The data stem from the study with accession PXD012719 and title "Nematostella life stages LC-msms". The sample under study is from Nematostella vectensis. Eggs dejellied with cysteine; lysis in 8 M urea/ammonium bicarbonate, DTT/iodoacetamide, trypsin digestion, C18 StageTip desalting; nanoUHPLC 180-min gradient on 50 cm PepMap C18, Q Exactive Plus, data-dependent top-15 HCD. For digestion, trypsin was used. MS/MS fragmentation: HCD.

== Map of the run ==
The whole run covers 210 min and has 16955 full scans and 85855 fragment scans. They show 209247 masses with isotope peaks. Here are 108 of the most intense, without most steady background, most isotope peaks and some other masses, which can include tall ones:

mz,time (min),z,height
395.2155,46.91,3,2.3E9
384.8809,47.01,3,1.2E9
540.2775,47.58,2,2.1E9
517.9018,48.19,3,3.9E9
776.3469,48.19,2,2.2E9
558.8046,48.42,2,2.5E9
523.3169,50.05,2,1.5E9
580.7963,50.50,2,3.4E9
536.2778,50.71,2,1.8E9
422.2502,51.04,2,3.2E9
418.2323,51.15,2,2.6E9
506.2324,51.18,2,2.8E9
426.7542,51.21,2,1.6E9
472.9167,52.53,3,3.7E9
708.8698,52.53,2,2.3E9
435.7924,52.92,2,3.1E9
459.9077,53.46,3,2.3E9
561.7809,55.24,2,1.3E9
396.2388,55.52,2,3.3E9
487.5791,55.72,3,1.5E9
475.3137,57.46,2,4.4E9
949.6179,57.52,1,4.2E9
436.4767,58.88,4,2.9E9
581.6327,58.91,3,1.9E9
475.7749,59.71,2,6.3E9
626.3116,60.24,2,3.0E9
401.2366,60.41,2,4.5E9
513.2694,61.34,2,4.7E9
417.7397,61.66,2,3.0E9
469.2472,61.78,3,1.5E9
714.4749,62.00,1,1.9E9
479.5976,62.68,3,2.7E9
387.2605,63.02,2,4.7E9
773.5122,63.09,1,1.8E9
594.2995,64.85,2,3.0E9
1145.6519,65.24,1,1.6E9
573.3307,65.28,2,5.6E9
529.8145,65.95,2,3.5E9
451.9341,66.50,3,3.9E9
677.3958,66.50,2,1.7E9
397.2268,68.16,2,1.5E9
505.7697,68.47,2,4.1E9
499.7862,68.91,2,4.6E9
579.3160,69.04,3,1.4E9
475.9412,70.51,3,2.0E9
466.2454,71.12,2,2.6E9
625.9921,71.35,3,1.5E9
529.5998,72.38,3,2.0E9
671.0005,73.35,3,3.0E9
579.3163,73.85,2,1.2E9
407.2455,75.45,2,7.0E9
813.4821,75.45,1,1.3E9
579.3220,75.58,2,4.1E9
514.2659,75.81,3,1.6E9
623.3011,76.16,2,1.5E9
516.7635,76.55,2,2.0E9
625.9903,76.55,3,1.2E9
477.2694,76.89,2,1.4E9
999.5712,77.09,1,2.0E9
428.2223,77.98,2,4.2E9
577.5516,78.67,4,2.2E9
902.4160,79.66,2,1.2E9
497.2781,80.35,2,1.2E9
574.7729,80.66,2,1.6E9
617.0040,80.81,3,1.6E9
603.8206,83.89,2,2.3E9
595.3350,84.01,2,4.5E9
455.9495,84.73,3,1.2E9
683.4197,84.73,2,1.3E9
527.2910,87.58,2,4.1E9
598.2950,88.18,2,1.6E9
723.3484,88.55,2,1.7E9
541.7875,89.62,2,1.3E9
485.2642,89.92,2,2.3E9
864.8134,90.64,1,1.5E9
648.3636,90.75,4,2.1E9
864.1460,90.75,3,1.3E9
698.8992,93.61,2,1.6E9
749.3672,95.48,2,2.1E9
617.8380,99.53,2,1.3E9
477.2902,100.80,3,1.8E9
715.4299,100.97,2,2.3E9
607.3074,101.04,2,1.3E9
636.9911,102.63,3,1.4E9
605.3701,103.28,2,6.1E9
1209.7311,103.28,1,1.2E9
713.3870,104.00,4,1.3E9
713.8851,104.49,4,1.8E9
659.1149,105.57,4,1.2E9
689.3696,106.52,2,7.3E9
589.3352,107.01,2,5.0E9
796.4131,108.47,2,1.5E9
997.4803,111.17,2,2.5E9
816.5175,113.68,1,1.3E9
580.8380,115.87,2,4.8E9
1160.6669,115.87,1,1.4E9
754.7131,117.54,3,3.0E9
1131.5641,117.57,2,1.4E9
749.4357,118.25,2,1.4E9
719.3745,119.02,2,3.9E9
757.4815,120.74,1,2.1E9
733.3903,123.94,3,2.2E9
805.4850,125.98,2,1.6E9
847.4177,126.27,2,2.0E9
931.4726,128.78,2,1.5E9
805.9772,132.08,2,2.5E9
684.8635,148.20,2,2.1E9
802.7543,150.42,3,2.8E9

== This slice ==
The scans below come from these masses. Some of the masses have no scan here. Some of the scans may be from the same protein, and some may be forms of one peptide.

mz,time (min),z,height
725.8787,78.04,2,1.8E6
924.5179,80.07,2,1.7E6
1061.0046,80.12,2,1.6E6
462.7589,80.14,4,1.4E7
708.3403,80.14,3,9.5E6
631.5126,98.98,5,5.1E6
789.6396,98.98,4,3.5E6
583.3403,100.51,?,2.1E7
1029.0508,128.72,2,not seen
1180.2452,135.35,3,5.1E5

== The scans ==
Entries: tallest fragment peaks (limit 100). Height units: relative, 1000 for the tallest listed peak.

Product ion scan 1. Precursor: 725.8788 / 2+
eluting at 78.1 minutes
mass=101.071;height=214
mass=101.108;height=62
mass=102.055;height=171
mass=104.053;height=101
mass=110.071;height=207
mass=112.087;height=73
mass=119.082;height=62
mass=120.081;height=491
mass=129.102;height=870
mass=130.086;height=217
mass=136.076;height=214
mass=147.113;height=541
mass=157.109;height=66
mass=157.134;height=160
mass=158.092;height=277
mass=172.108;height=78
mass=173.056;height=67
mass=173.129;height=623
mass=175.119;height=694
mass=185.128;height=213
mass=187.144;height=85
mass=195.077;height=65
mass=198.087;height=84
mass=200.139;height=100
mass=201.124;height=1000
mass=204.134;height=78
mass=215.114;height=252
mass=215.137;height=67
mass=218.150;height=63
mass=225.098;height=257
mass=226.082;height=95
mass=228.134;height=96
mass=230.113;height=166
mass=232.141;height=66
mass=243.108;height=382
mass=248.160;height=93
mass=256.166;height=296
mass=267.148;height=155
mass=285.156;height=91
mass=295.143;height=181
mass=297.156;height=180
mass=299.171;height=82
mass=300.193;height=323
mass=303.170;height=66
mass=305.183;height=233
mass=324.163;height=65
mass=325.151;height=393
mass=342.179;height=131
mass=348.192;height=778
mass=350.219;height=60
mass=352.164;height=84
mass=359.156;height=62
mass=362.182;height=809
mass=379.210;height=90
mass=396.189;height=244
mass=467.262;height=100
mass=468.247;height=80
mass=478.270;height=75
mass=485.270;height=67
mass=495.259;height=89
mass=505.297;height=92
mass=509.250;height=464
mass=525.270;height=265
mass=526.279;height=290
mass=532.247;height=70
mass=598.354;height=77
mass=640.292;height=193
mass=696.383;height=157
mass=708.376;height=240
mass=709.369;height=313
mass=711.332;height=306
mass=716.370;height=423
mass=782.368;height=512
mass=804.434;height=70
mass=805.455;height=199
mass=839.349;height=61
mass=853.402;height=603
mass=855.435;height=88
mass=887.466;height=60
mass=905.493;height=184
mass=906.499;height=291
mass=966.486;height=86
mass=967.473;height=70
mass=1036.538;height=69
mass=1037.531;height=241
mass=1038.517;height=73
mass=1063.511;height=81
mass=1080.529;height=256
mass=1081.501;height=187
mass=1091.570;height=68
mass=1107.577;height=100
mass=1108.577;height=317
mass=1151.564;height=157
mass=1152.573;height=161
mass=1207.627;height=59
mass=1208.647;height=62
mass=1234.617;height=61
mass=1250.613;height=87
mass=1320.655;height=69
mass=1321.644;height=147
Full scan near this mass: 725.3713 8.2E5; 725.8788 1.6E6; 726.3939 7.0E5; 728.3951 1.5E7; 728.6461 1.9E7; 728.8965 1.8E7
What it could be:
1) SLVANLAAAN(+0.98)NYTK | 95%
Fragment ions:
- y1, 147.113
- y2, 248.160
- y4, 525.270
- y5, 640.292
- y6, 711.332
- y7, 782.368
- y8, 853.402
- y9, 966.486
- y10, 1080.529
- y11, 1151.564
- b2, 201.124
- b3, 300.193
- b5, 485.270
- b6, 598.354
- y1-H2O, 129.102
- y1-NH3, 130.086
- y10-NH3, 1063.511
- y10-NH3^2, 532.247
- b5-H2O, 467.262
- b5-NH3, 468.247
- a2, 173.129
- int LAA, 256.166
- int VAN, 285.156
- int ANL, 299.171
- imm. K, 101.108
- imm. Y, 136.076
- y11+i, 1152.573

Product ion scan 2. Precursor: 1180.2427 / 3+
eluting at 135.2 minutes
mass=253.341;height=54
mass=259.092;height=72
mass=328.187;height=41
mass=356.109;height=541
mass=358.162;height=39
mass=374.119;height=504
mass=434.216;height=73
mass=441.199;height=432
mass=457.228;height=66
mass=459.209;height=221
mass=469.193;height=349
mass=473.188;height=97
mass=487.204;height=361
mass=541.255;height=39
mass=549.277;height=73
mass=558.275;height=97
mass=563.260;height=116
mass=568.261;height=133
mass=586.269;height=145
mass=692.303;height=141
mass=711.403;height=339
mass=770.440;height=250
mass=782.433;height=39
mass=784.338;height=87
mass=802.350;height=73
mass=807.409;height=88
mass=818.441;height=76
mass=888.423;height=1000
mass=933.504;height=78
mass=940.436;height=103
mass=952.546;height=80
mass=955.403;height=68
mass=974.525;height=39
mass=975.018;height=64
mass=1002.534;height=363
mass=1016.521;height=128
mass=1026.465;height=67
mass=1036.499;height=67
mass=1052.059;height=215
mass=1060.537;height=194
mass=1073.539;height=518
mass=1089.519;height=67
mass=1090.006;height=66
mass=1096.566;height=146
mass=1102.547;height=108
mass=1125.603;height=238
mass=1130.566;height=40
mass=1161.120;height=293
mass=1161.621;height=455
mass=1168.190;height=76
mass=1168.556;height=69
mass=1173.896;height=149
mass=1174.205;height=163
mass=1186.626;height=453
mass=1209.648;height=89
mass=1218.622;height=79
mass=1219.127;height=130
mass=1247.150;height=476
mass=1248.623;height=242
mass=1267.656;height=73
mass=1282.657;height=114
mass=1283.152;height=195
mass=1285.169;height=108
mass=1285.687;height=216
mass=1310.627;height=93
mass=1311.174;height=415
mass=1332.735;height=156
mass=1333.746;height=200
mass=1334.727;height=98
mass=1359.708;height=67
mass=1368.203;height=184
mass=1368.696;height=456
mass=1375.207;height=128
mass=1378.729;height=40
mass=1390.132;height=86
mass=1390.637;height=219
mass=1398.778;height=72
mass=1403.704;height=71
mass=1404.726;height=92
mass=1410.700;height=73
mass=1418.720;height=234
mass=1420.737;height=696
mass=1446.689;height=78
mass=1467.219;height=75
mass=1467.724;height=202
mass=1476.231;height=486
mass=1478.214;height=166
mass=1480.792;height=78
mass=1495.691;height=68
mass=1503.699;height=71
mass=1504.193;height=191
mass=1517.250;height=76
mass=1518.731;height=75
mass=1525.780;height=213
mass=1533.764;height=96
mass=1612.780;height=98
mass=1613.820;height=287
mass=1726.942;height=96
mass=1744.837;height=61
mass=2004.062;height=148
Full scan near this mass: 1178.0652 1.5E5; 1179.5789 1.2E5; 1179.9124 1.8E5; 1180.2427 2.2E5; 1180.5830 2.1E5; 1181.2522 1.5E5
What it could be:
1) EEDIVDTNGAGDAFVGGYLSQLVLGKPVEEC(+57.02)VR via the M+2 peak | 99%
Fragment ions:
- y3, 434.216
- y4, 563.260
- y5, 692.303
- y7, 888.423
- y8, 1016.521
- y9, 1073.539
- y10, 1186.626
- y11, 1285.687
- y12, 1398.778
- y15, 1726.942
- y18, 2004.062
- y18^2, 1002.534
- y19^2, 1052.059
- y20^2, 1125.603
- y21^2, 1161.120
- y22^2, 1218.622
- y23^2, 1247.150
- y24^2, 1282.657
- y25^2, 1311.174
- y26^2, 1368.203
- y27^2, 1418.720
- y28^2, 1476.231
- y29^2, 1525.780
- b2, 259.092
- b3, 374.119
- b4, 487.204
- b5, 586.269
- b7, 802.350
- y28-H2O^2, 1467.219
- y28-NH3^2, 1467.724
- y29-NH3^2, 1517.250
- b3-H2O, 356.109
- b4-H2O, 469.193
- b5-H2O, 568.261
- b7-H2O, 784.338
- b9-H2O, 955.403
- a4, 459.209
- a5, 558.275
- precursor-NH3^3, 1173.896
- int DIV, 328.187
- int EDI, 358.162
- int EDIV, 457.228
- y21^2+i, 1161.621
- y22^2+i, 1219.127
- y24^2+i, 1283.152
- y26^2+i, 1368.696

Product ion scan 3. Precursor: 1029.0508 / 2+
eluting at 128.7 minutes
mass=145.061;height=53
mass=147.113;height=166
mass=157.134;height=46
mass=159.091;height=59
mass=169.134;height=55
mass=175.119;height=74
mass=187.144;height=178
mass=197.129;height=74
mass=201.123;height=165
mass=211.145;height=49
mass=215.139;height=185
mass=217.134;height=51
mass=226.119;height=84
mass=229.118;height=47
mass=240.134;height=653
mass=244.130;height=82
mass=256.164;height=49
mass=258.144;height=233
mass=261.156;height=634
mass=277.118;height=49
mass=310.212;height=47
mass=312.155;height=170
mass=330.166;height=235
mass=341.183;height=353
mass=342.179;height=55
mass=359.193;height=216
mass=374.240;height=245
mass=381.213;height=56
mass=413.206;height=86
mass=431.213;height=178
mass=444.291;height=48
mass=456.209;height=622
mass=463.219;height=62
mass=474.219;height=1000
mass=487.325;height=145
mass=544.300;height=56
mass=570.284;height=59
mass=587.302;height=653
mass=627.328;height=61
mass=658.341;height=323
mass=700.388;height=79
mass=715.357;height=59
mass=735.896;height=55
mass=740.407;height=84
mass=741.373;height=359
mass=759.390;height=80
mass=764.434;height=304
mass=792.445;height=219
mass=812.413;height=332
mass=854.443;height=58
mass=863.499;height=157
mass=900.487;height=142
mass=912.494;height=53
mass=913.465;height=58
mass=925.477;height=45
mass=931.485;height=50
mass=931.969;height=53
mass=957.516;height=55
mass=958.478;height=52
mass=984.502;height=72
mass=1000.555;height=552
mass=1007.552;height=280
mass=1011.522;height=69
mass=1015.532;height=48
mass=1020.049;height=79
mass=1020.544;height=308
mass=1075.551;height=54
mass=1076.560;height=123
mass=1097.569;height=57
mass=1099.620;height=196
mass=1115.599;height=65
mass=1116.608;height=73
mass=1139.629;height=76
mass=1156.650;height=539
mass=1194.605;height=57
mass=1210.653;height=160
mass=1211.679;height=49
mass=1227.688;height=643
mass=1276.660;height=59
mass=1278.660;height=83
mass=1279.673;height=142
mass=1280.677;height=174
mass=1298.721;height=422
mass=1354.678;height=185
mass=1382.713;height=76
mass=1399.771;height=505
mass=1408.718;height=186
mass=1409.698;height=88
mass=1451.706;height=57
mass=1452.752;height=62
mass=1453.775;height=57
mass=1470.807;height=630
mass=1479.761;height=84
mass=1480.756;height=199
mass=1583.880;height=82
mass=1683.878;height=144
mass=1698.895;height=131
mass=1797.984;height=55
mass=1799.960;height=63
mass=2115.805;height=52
What it could be:
1) (+43.01)-TLTDIATAAGVHVNYLINK | 90%
Fragment ions:
- y1, 147.113
- y2, 261.156
- y3, 374.240
- y4, 487.325
- y6, 764.434
- y7, 863.499
- y8, 1000.555
- y9, 1099.620
- y10, 1156.650
- y11, 1227.688
- y12, 1298.721
- y13, 1399.771
- y13^2, 700.388
- y14, 1470.807
- y15, 1583.880
- y15^2, 792.445
- y17, 1799.960
- y17^2, 900.487
- b1, 145.061
- b2, 258.144
- b3, 359.193
- b4, 474.219
- b5, 587.302
- b6, 658.341
- b7, 759.390
- b10, 958.478
- b12, 1194.605
- b16, 1683.878
- y2-NH3, 244.130
- y10-NH3, 1139.629
- y11-NH3, 1210.653
- y14-NH3, 1453.775
- b2-H2O, 240.134
- b3-H2O, 341.183
- b4-H2O, 456.209
- b7-H2O, 741.373
- b8-H2O, 812.413
- precursor-H2O^2, 1020.049
- precursor-NH3^2, 1020.544
- int LT-CO, 187.144
- int LT-H2O, 197.129
- int DI-CO, 201.123
- int LT, 215.139
- int DI, 229.118
- int LTD-H2O, 312.155
- int LTD, 330.166

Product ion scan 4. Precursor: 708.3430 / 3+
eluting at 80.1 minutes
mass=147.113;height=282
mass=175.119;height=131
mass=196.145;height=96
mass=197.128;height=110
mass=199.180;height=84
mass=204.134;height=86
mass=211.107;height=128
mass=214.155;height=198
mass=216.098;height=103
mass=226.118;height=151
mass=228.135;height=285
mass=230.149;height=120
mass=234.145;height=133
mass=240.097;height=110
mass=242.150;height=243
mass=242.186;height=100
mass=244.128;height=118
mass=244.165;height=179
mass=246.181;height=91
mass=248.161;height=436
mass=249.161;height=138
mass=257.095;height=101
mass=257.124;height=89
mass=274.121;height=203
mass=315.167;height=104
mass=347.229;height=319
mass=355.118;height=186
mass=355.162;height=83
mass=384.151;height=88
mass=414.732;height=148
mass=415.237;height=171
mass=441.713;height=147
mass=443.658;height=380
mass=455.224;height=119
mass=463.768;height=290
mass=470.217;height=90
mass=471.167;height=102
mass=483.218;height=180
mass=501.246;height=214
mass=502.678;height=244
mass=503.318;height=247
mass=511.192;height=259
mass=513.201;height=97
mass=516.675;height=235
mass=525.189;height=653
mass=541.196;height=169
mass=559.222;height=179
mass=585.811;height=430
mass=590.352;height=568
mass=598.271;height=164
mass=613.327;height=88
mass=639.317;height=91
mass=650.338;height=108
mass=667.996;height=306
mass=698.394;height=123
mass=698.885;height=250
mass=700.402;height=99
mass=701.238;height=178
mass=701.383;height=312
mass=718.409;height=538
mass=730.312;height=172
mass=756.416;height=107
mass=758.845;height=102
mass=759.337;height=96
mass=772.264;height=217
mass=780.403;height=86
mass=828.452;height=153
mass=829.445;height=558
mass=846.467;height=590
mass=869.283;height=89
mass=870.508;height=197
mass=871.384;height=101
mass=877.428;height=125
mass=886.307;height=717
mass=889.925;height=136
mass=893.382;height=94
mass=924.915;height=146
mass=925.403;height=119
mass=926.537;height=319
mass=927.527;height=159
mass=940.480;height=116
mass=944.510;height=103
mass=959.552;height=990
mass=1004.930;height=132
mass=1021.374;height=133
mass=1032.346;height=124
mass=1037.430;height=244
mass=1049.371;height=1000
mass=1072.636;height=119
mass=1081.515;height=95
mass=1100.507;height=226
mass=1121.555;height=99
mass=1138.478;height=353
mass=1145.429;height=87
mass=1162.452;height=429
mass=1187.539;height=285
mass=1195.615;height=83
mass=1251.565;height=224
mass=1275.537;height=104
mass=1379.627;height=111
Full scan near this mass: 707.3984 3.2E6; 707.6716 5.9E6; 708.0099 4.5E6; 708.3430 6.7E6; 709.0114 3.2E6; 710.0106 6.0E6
What it could be:
1) C(+57.02)GHWC(+57.02)ANYIIQQSGVVTK via the M+2 peak | 99%
Fragment ions:
- y1, 147.113
- y2, 248.161
- y3, 347.229
- y5, 503.318
- y6, 590.352
- y7, 718.409
- y8, 846.467
- y9, 959.552
- y10, 1072.636
- b3, 355.118
- b4, 541.196
- b6, 772.264
- b7, 886.307
- b7^2, 443.658
- b8, 1049.371
- b8^2, 525.189
- b9, 1162.452
- b10, 1275.537
- y2-H2O, 230.149
- y7-H2O, 700.402
- y7-NH3, 701.383
- y8-H2O, 828.452
- y8-NH3, 829.445
- y8-H2O^2, 414.732
- b7-NH3, 869.283
- b8-NH3, 1032.346
- b8-NH3^2, 516.675
- b9-NH3, 1145.429
- a4, 513.201
- a8, 1021.374
- int IQ-CO, 214.155
- int QS, 216.098
- int SGV-H2O, 226.118
- int IQ, 242.150
- int SGV, 244.128
- int QQ, 257.124
- y8-H2O^2+i, 415.237

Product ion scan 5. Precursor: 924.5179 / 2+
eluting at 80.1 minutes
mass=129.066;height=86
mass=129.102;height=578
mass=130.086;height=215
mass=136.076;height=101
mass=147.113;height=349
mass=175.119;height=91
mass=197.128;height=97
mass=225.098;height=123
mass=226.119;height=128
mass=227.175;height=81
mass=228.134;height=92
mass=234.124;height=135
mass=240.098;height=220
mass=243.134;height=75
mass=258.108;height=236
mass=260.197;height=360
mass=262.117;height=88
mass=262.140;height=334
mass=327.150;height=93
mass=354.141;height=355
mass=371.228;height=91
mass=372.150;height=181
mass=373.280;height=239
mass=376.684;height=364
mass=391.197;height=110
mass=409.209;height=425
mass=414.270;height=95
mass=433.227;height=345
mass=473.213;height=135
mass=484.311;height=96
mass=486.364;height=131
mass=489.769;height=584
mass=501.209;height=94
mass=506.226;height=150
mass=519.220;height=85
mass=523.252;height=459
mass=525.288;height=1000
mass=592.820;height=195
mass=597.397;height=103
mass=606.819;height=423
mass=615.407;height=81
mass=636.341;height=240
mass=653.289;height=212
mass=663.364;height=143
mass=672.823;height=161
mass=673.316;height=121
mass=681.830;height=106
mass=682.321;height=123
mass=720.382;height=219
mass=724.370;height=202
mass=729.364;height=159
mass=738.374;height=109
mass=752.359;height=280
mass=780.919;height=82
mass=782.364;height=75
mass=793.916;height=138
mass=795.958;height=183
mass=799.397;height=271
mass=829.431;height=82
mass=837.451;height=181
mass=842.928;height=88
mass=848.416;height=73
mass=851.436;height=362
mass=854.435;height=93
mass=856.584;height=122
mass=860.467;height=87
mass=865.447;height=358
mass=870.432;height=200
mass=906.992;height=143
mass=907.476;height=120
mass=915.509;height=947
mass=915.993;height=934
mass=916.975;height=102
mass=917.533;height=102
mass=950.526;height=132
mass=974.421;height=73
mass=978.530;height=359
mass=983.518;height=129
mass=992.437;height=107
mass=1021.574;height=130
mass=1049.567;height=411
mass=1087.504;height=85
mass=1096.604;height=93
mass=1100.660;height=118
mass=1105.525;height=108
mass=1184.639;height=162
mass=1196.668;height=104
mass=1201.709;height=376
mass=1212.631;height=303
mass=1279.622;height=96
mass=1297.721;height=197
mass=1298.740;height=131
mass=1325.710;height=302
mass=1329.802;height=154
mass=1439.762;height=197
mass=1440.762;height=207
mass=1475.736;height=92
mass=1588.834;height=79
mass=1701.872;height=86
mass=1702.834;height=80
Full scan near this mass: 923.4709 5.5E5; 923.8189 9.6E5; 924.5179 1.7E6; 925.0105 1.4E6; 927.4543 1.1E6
What it could be:
1) EQNFKTEDLKEIILK | 90%
Fragment ions:
- y1, 147.113
- y2, 260.197
- y3, 373.280
- y4, 486.364
- y5, 615.407
- y7, 856.584
- y9, 1100.660
- y10, 1201.709
- y11, 1329.802
- y13^2, 795.958
- b2, 258.108
- b3, 372.150
- b4, 519.220
- b8, 992.437
- b9, 1105.525
- b11^2, 681.830
- b12, 1475.736
- b12^2, 738.374
- b13, 1588.834
- y1-H2O, 129.102
- y1-NH3, 130.086
- y5-H2O, 597.397
- b2-H2O, 240.098
- b3-H2O, 354.141
- b4-H2O, 501.209
- b8-H2O, 974.421
- b9-H2O, 1087.504
- b11-H2O^2, 672.823
- b11-NH3^2, 673.316
- b12-H2O^2, 729.364
- precursor-H2O^2, 915.509
- precursor-NH3^2, 915.993
- int LKE, 371.228
- int LKEI, 484.311

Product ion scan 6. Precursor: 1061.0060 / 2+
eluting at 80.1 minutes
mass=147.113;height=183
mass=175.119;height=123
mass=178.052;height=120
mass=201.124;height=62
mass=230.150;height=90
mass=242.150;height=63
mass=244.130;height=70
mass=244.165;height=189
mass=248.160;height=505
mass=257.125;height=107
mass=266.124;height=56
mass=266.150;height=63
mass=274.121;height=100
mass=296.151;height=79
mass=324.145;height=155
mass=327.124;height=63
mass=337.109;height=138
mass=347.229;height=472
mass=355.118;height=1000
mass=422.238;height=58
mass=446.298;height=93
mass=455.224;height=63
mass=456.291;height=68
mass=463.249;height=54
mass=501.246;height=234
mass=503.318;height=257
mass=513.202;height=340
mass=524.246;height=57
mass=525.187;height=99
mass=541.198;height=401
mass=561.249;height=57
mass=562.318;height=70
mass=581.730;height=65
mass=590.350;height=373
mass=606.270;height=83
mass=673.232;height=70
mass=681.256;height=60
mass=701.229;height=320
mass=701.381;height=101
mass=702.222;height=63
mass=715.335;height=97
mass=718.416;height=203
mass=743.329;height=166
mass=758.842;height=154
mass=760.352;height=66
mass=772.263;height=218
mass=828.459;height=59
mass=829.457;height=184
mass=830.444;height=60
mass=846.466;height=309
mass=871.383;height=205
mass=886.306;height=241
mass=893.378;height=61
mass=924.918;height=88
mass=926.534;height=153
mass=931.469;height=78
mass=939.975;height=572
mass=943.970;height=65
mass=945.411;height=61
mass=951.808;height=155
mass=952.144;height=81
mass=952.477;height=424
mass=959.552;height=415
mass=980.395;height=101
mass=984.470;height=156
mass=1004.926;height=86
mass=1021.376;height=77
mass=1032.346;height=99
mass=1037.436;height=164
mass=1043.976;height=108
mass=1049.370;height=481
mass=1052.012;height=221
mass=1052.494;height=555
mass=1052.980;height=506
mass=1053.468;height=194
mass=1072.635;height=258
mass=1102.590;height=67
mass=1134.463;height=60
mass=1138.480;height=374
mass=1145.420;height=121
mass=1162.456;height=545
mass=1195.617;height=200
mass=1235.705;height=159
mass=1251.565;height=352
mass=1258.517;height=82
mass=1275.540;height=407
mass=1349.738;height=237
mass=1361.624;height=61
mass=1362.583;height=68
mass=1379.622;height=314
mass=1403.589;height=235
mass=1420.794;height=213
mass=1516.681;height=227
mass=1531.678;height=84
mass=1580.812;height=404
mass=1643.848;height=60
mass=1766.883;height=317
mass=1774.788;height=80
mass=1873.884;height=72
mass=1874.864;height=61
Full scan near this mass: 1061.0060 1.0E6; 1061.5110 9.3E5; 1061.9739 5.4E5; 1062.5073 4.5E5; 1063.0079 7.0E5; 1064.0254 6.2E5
What it could be:
1) C(+57.02)GHWC(+57.02)ANYIIQQSGVVTK | 99%
Fragment ions:
- y1, 147.113
- y2, 248.160
- y3, 347.229
- y4, 446.298
- y5, 503.318
- y6, 590.350
- y7, 718.416
- y8, 846.466
- y9, 959.552
- y10, 1072.635
- y11, 1235.705
- y12, 1349.738
- y14, 1580.812
- y15, 1766.883
- y16^2, 952.477
- b3, 355.118
- b4, 541.198
- b5, 701.229
- b6, 772.263
- b7, 886.306
- b8, 1049.370
- b9, 1162.456
- b9^2, 581.730
- b10, 1275.540
- b11, 1403.589
- b15, 1774.788
- y2-H2O, 230.150
- y7-NH3, 701.381
- y8-H2O, 828.459
- y16-NH3^2, 943.970
- b3-H2O, 337.109
- b8-NH3, 1032.346
- b9-NH3, 1145.420
- b10-NH3, 1258.517
- a3, 327.124
- a4, 513.202
- a5, 673.232
- a8, 1021.376
- a9, 1134.463
- precursor-NH3^2, 1052.494
- int VT, 201.124
- int IQ, 242.150
- int SGV, 244.130
- int QQ, 257.125
- int HW-CO, 296.151
- int HW, 324.145

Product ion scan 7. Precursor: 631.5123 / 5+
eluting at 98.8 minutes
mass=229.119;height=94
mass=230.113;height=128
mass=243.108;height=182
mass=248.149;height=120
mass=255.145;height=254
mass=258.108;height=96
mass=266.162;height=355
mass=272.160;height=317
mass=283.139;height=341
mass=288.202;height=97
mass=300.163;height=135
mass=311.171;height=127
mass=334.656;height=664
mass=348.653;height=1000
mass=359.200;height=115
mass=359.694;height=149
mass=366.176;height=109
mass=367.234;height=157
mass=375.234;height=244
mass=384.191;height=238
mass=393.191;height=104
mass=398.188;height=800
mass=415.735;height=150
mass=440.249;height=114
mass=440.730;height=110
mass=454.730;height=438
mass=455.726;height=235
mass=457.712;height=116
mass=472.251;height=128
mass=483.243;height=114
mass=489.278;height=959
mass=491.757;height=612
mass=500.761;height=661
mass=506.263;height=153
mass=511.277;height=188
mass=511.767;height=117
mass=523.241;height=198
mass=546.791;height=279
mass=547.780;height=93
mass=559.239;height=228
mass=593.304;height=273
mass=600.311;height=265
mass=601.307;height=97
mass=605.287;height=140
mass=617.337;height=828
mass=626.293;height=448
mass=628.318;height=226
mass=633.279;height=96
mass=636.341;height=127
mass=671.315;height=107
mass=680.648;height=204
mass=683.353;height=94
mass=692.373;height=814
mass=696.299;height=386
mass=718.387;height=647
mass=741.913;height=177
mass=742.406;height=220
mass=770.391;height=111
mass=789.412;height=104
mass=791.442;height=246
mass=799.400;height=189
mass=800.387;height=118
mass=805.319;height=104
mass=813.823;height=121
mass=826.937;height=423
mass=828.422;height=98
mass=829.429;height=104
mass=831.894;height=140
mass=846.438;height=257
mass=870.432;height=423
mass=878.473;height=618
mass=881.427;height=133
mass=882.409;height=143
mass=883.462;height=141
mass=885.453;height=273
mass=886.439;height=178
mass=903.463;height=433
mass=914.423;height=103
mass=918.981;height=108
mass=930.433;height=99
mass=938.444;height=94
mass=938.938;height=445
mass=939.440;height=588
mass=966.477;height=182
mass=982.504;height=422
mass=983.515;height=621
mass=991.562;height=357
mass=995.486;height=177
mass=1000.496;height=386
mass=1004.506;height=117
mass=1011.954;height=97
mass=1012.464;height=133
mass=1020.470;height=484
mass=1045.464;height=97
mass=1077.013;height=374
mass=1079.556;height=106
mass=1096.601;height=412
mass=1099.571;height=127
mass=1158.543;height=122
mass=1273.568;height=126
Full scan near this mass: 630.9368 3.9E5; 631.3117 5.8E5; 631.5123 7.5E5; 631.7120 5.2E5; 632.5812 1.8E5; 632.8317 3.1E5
What it could be:
1) HKPMYQEMIDKFNVDYLPGGATQNSIR via the M+1 peak | 99%
Fragment ions:
- y2, 288.202
- y3, 375.234
- y4, 489.278
- y5, 617.337
- y6, 718.387
- y6^2, 359.694
- y7, 789.412
- y8, 846.438
- y9, 903.463
- y10^2, 500.761
- b2, 266.162
- b6^2, 393.191
- b7, 914.423
- b7^2, 457.712
- b8, 1045.464
- b8^2, 523.241
- b9, 1158.543
- b10, 1273.568
- b13^2, 831.894
- b14^2, 881.427
- b15^2, 938.938
- b15^3, 626.293
- b16^2, 1020.470
- b16^3, 680.648
- b17^2, 1077.013
- y4-NH3, 472.251
- y5-NH3, 600.311
- y5-H2O^2, 300.163
- y8-H2O, 828.422
- y9-H2O, 885.453
- y9-NH3, 886.439
- y10-H2O, 982.504
- y10-H2O^2, 491.757
- b2-H2O, 248.149
- b6-H2O^2, 384.191
- b15-NH3^2, 930.433
- b16-NH3^2, 1011.954
- int ID, 229.119
- int TQ, 230.113
- int QN, 243.108
- int QE, 258.108
- int PGGA, 283.139
- y8-H2O+i, 829.429
- b15^2+i, 939.440
- y10-H2O+i, 983.515
- b16-NH3^2+i, 1012.464

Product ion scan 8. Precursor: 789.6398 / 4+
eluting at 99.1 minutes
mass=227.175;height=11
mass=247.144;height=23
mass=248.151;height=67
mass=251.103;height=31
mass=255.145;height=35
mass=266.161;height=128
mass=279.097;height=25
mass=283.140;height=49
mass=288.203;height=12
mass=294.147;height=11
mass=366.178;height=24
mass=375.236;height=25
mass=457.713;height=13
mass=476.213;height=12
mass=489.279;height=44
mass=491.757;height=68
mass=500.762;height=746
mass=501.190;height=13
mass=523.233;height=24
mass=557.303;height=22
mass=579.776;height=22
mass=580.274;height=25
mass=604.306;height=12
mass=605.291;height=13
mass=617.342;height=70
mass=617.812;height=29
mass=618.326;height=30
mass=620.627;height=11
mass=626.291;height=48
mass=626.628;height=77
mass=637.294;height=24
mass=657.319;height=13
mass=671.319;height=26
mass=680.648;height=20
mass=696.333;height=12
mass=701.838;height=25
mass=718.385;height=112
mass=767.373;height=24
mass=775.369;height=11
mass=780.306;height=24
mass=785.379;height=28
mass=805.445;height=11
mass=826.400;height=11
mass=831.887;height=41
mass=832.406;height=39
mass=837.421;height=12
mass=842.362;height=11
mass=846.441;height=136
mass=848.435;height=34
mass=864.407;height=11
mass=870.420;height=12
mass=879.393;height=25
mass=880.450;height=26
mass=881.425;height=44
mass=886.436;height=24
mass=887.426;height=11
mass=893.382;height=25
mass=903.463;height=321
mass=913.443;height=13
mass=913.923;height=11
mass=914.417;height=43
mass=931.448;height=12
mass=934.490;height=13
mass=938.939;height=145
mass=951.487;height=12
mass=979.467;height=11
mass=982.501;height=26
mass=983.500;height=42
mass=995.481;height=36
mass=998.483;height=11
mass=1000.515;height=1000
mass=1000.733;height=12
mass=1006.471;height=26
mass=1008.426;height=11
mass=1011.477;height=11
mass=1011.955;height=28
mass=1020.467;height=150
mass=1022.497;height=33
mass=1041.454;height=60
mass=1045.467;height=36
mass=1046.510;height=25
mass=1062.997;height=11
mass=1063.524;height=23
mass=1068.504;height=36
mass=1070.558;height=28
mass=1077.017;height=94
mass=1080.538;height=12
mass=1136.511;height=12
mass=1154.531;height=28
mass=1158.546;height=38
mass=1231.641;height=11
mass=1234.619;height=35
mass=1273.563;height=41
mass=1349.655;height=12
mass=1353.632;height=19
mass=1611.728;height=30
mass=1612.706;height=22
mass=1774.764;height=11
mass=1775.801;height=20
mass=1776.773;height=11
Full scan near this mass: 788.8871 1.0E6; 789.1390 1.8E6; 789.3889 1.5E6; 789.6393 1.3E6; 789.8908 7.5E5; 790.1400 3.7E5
What it could be:
1) HKPMYQEMIDKFNVDYLPGGATQNSIR via the M+3 peak | 99%
Fragment ions:
- y2, 288.203
- y3, 375.236
- y4, 489.279
- y5, 617.342
- y6, 718.385
- y8, 846.441
- y9, 903.463
- y10, 1000.515
- y10^2, 500.762
- y11^2, 557.303
- b2, 266.161
- b5, 657.319
- b6, 785.379
- b7, 914.417
- b7^2, 457.713
- b8, 1045.467
- b8^2, 523.233
- b9, 1158.546
- b9^2, 579.776
- b10, 1273.563
- b10^2, 637.294
- b13^2, 831.887
- b14^2, 881.425
- b15^2, 938.939
- b15^3, 626.291
- b16^2, 1020.467
- b16^3, 680.648
- b17^2, 1077.017
- y9-NH3, 886.436
- y10-H2O, 982.501
- y10-NH3, 983.500
- y10-H2O^2, 491.757
- b2-H2O, 248.151
- b6-H2O, 767.373
- b16-H2O^2, 1011.477
- b16-NH3^2, 1011.955
- b17-NH3^2, 1068.504
- int DY-CO, 251.103
- int DY, 279.097
- int PGGA, 283.140
- int FNVD, 476.213
- int PMYQEM, 780.306
- b9^2+i, 580.274
- b15^3+i, 626.628

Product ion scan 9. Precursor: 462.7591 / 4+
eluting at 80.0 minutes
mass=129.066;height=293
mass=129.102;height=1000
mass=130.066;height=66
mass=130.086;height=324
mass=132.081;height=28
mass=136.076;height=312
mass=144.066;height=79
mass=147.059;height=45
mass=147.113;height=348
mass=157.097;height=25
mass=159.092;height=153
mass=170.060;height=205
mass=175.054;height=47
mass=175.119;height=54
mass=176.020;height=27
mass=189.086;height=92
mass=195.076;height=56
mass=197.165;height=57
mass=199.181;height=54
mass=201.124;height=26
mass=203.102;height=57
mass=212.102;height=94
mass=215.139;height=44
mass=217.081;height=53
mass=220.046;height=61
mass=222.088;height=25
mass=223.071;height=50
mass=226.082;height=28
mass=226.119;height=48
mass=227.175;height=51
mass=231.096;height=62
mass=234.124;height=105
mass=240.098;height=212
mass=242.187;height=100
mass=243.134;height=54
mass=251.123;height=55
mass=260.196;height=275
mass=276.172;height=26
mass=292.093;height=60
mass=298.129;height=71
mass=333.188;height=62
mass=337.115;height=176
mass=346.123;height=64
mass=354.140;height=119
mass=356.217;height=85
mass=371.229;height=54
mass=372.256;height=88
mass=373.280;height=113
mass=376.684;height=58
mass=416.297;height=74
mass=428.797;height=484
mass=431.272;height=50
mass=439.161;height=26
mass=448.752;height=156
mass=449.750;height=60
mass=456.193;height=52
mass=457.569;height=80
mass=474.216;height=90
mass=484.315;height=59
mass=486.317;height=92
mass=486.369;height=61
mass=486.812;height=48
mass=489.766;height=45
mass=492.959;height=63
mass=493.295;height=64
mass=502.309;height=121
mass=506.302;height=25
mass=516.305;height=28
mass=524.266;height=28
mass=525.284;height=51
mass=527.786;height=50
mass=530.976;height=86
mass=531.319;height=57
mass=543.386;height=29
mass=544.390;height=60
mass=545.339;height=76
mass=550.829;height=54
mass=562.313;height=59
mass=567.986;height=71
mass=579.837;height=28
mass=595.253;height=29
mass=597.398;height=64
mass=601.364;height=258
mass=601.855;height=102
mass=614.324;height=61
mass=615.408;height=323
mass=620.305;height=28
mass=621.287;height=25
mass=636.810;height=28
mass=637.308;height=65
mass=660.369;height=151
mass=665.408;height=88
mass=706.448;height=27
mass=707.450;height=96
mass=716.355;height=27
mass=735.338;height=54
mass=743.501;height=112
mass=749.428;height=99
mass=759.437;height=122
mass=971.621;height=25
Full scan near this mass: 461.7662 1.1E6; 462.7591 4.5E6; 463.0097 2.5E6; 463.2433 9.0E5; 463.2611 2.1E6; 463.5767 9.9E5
The same neutral mass as scan 5, in a different charge state and at about the same time. Shared peaks include scan 5's y1, y2, y3, y4 and y5.
What it could be:
1) EQNFKTEDLKEIILK | 99%
Fragment ions:
- y1, 147.113
- y2, 260.196
- y3, 373.280
- y4, 486.369
- y5, 615.408
- y6, 743.501
- y6^2, 372.256
- y7^2, 428.797
- y8, 971.621
- y8^2, 486.317
- y9^2, 550.829
- y10^2, 601.364
- y11^2, 665.408
- y12^3, 492.959
- y13^3, 530.976
- y1-H2O, 129.102
- y1-NH3, 130.086
- y2-H2O, 242.187
- y5-H2O, 597.398
- b2-H2O, 240.098
- b3-H2O, 354.140
- int TED, 346.123
- int EII, 356.217
- int LKE, 371.229
- int KTED, 474.216
- int LKEI, 484.315
- y12^3+i, 493.295

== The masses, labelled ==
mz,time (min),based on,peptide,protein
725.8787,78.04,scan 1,SLVANLAAAN(+0.98)NYTK,Adenosine kinase (A7RXR7)
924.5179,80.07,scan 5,EQNFKTEDLKEIILK,Adenosine kinase (A7RXR7)
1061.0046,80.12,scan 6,C(+57.02)GHWC(+57.02)ANYIIQQSGVVTK,Adenosine kinase (A7RXR7)
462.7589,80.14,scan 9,EQNFKTEDLKEIILK,Adenosine kinase (A7RXR7)
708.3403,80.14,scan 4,C(+57.02)GHWC(+57.02)ANYIIQQSGVVTK via the M+2 peak,Adenosine kinase (A7RXR7)
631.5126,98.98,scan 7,HKPMYQEMIDKFNVDYLPGGATQNSIR via the M+1 peak,Adenosine kinase (A7RXR7)
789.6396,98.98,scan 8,HKPMYQEMIDKFNVDYLPGGATQNSIR via the M+3 peak,Adenosine kinase (A7RXR7)
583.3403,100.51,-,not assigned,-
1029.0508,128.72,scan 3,(+43.01)-TLTDIATAAGVHVNYLINK,Adenosine kinase (A7RXR7)
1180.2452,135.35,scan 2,EEDIVDTNGAGDAFVGGYLSQLVLGKPVEEC(+57.02)VR via the M+2 peak,Adenosine kinase (A7RXR7)

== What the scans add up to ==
- Scans 1, 2, 3, 4, 5, 6, 7, 8 and 9: 6 peptides of Adenosine kinase (NEMVEDRAFT_v1g163941, A7RXR7). These scans cover residues 53-79, 106-124, 141-154, 240-254 and 296-346 of its 352 residues.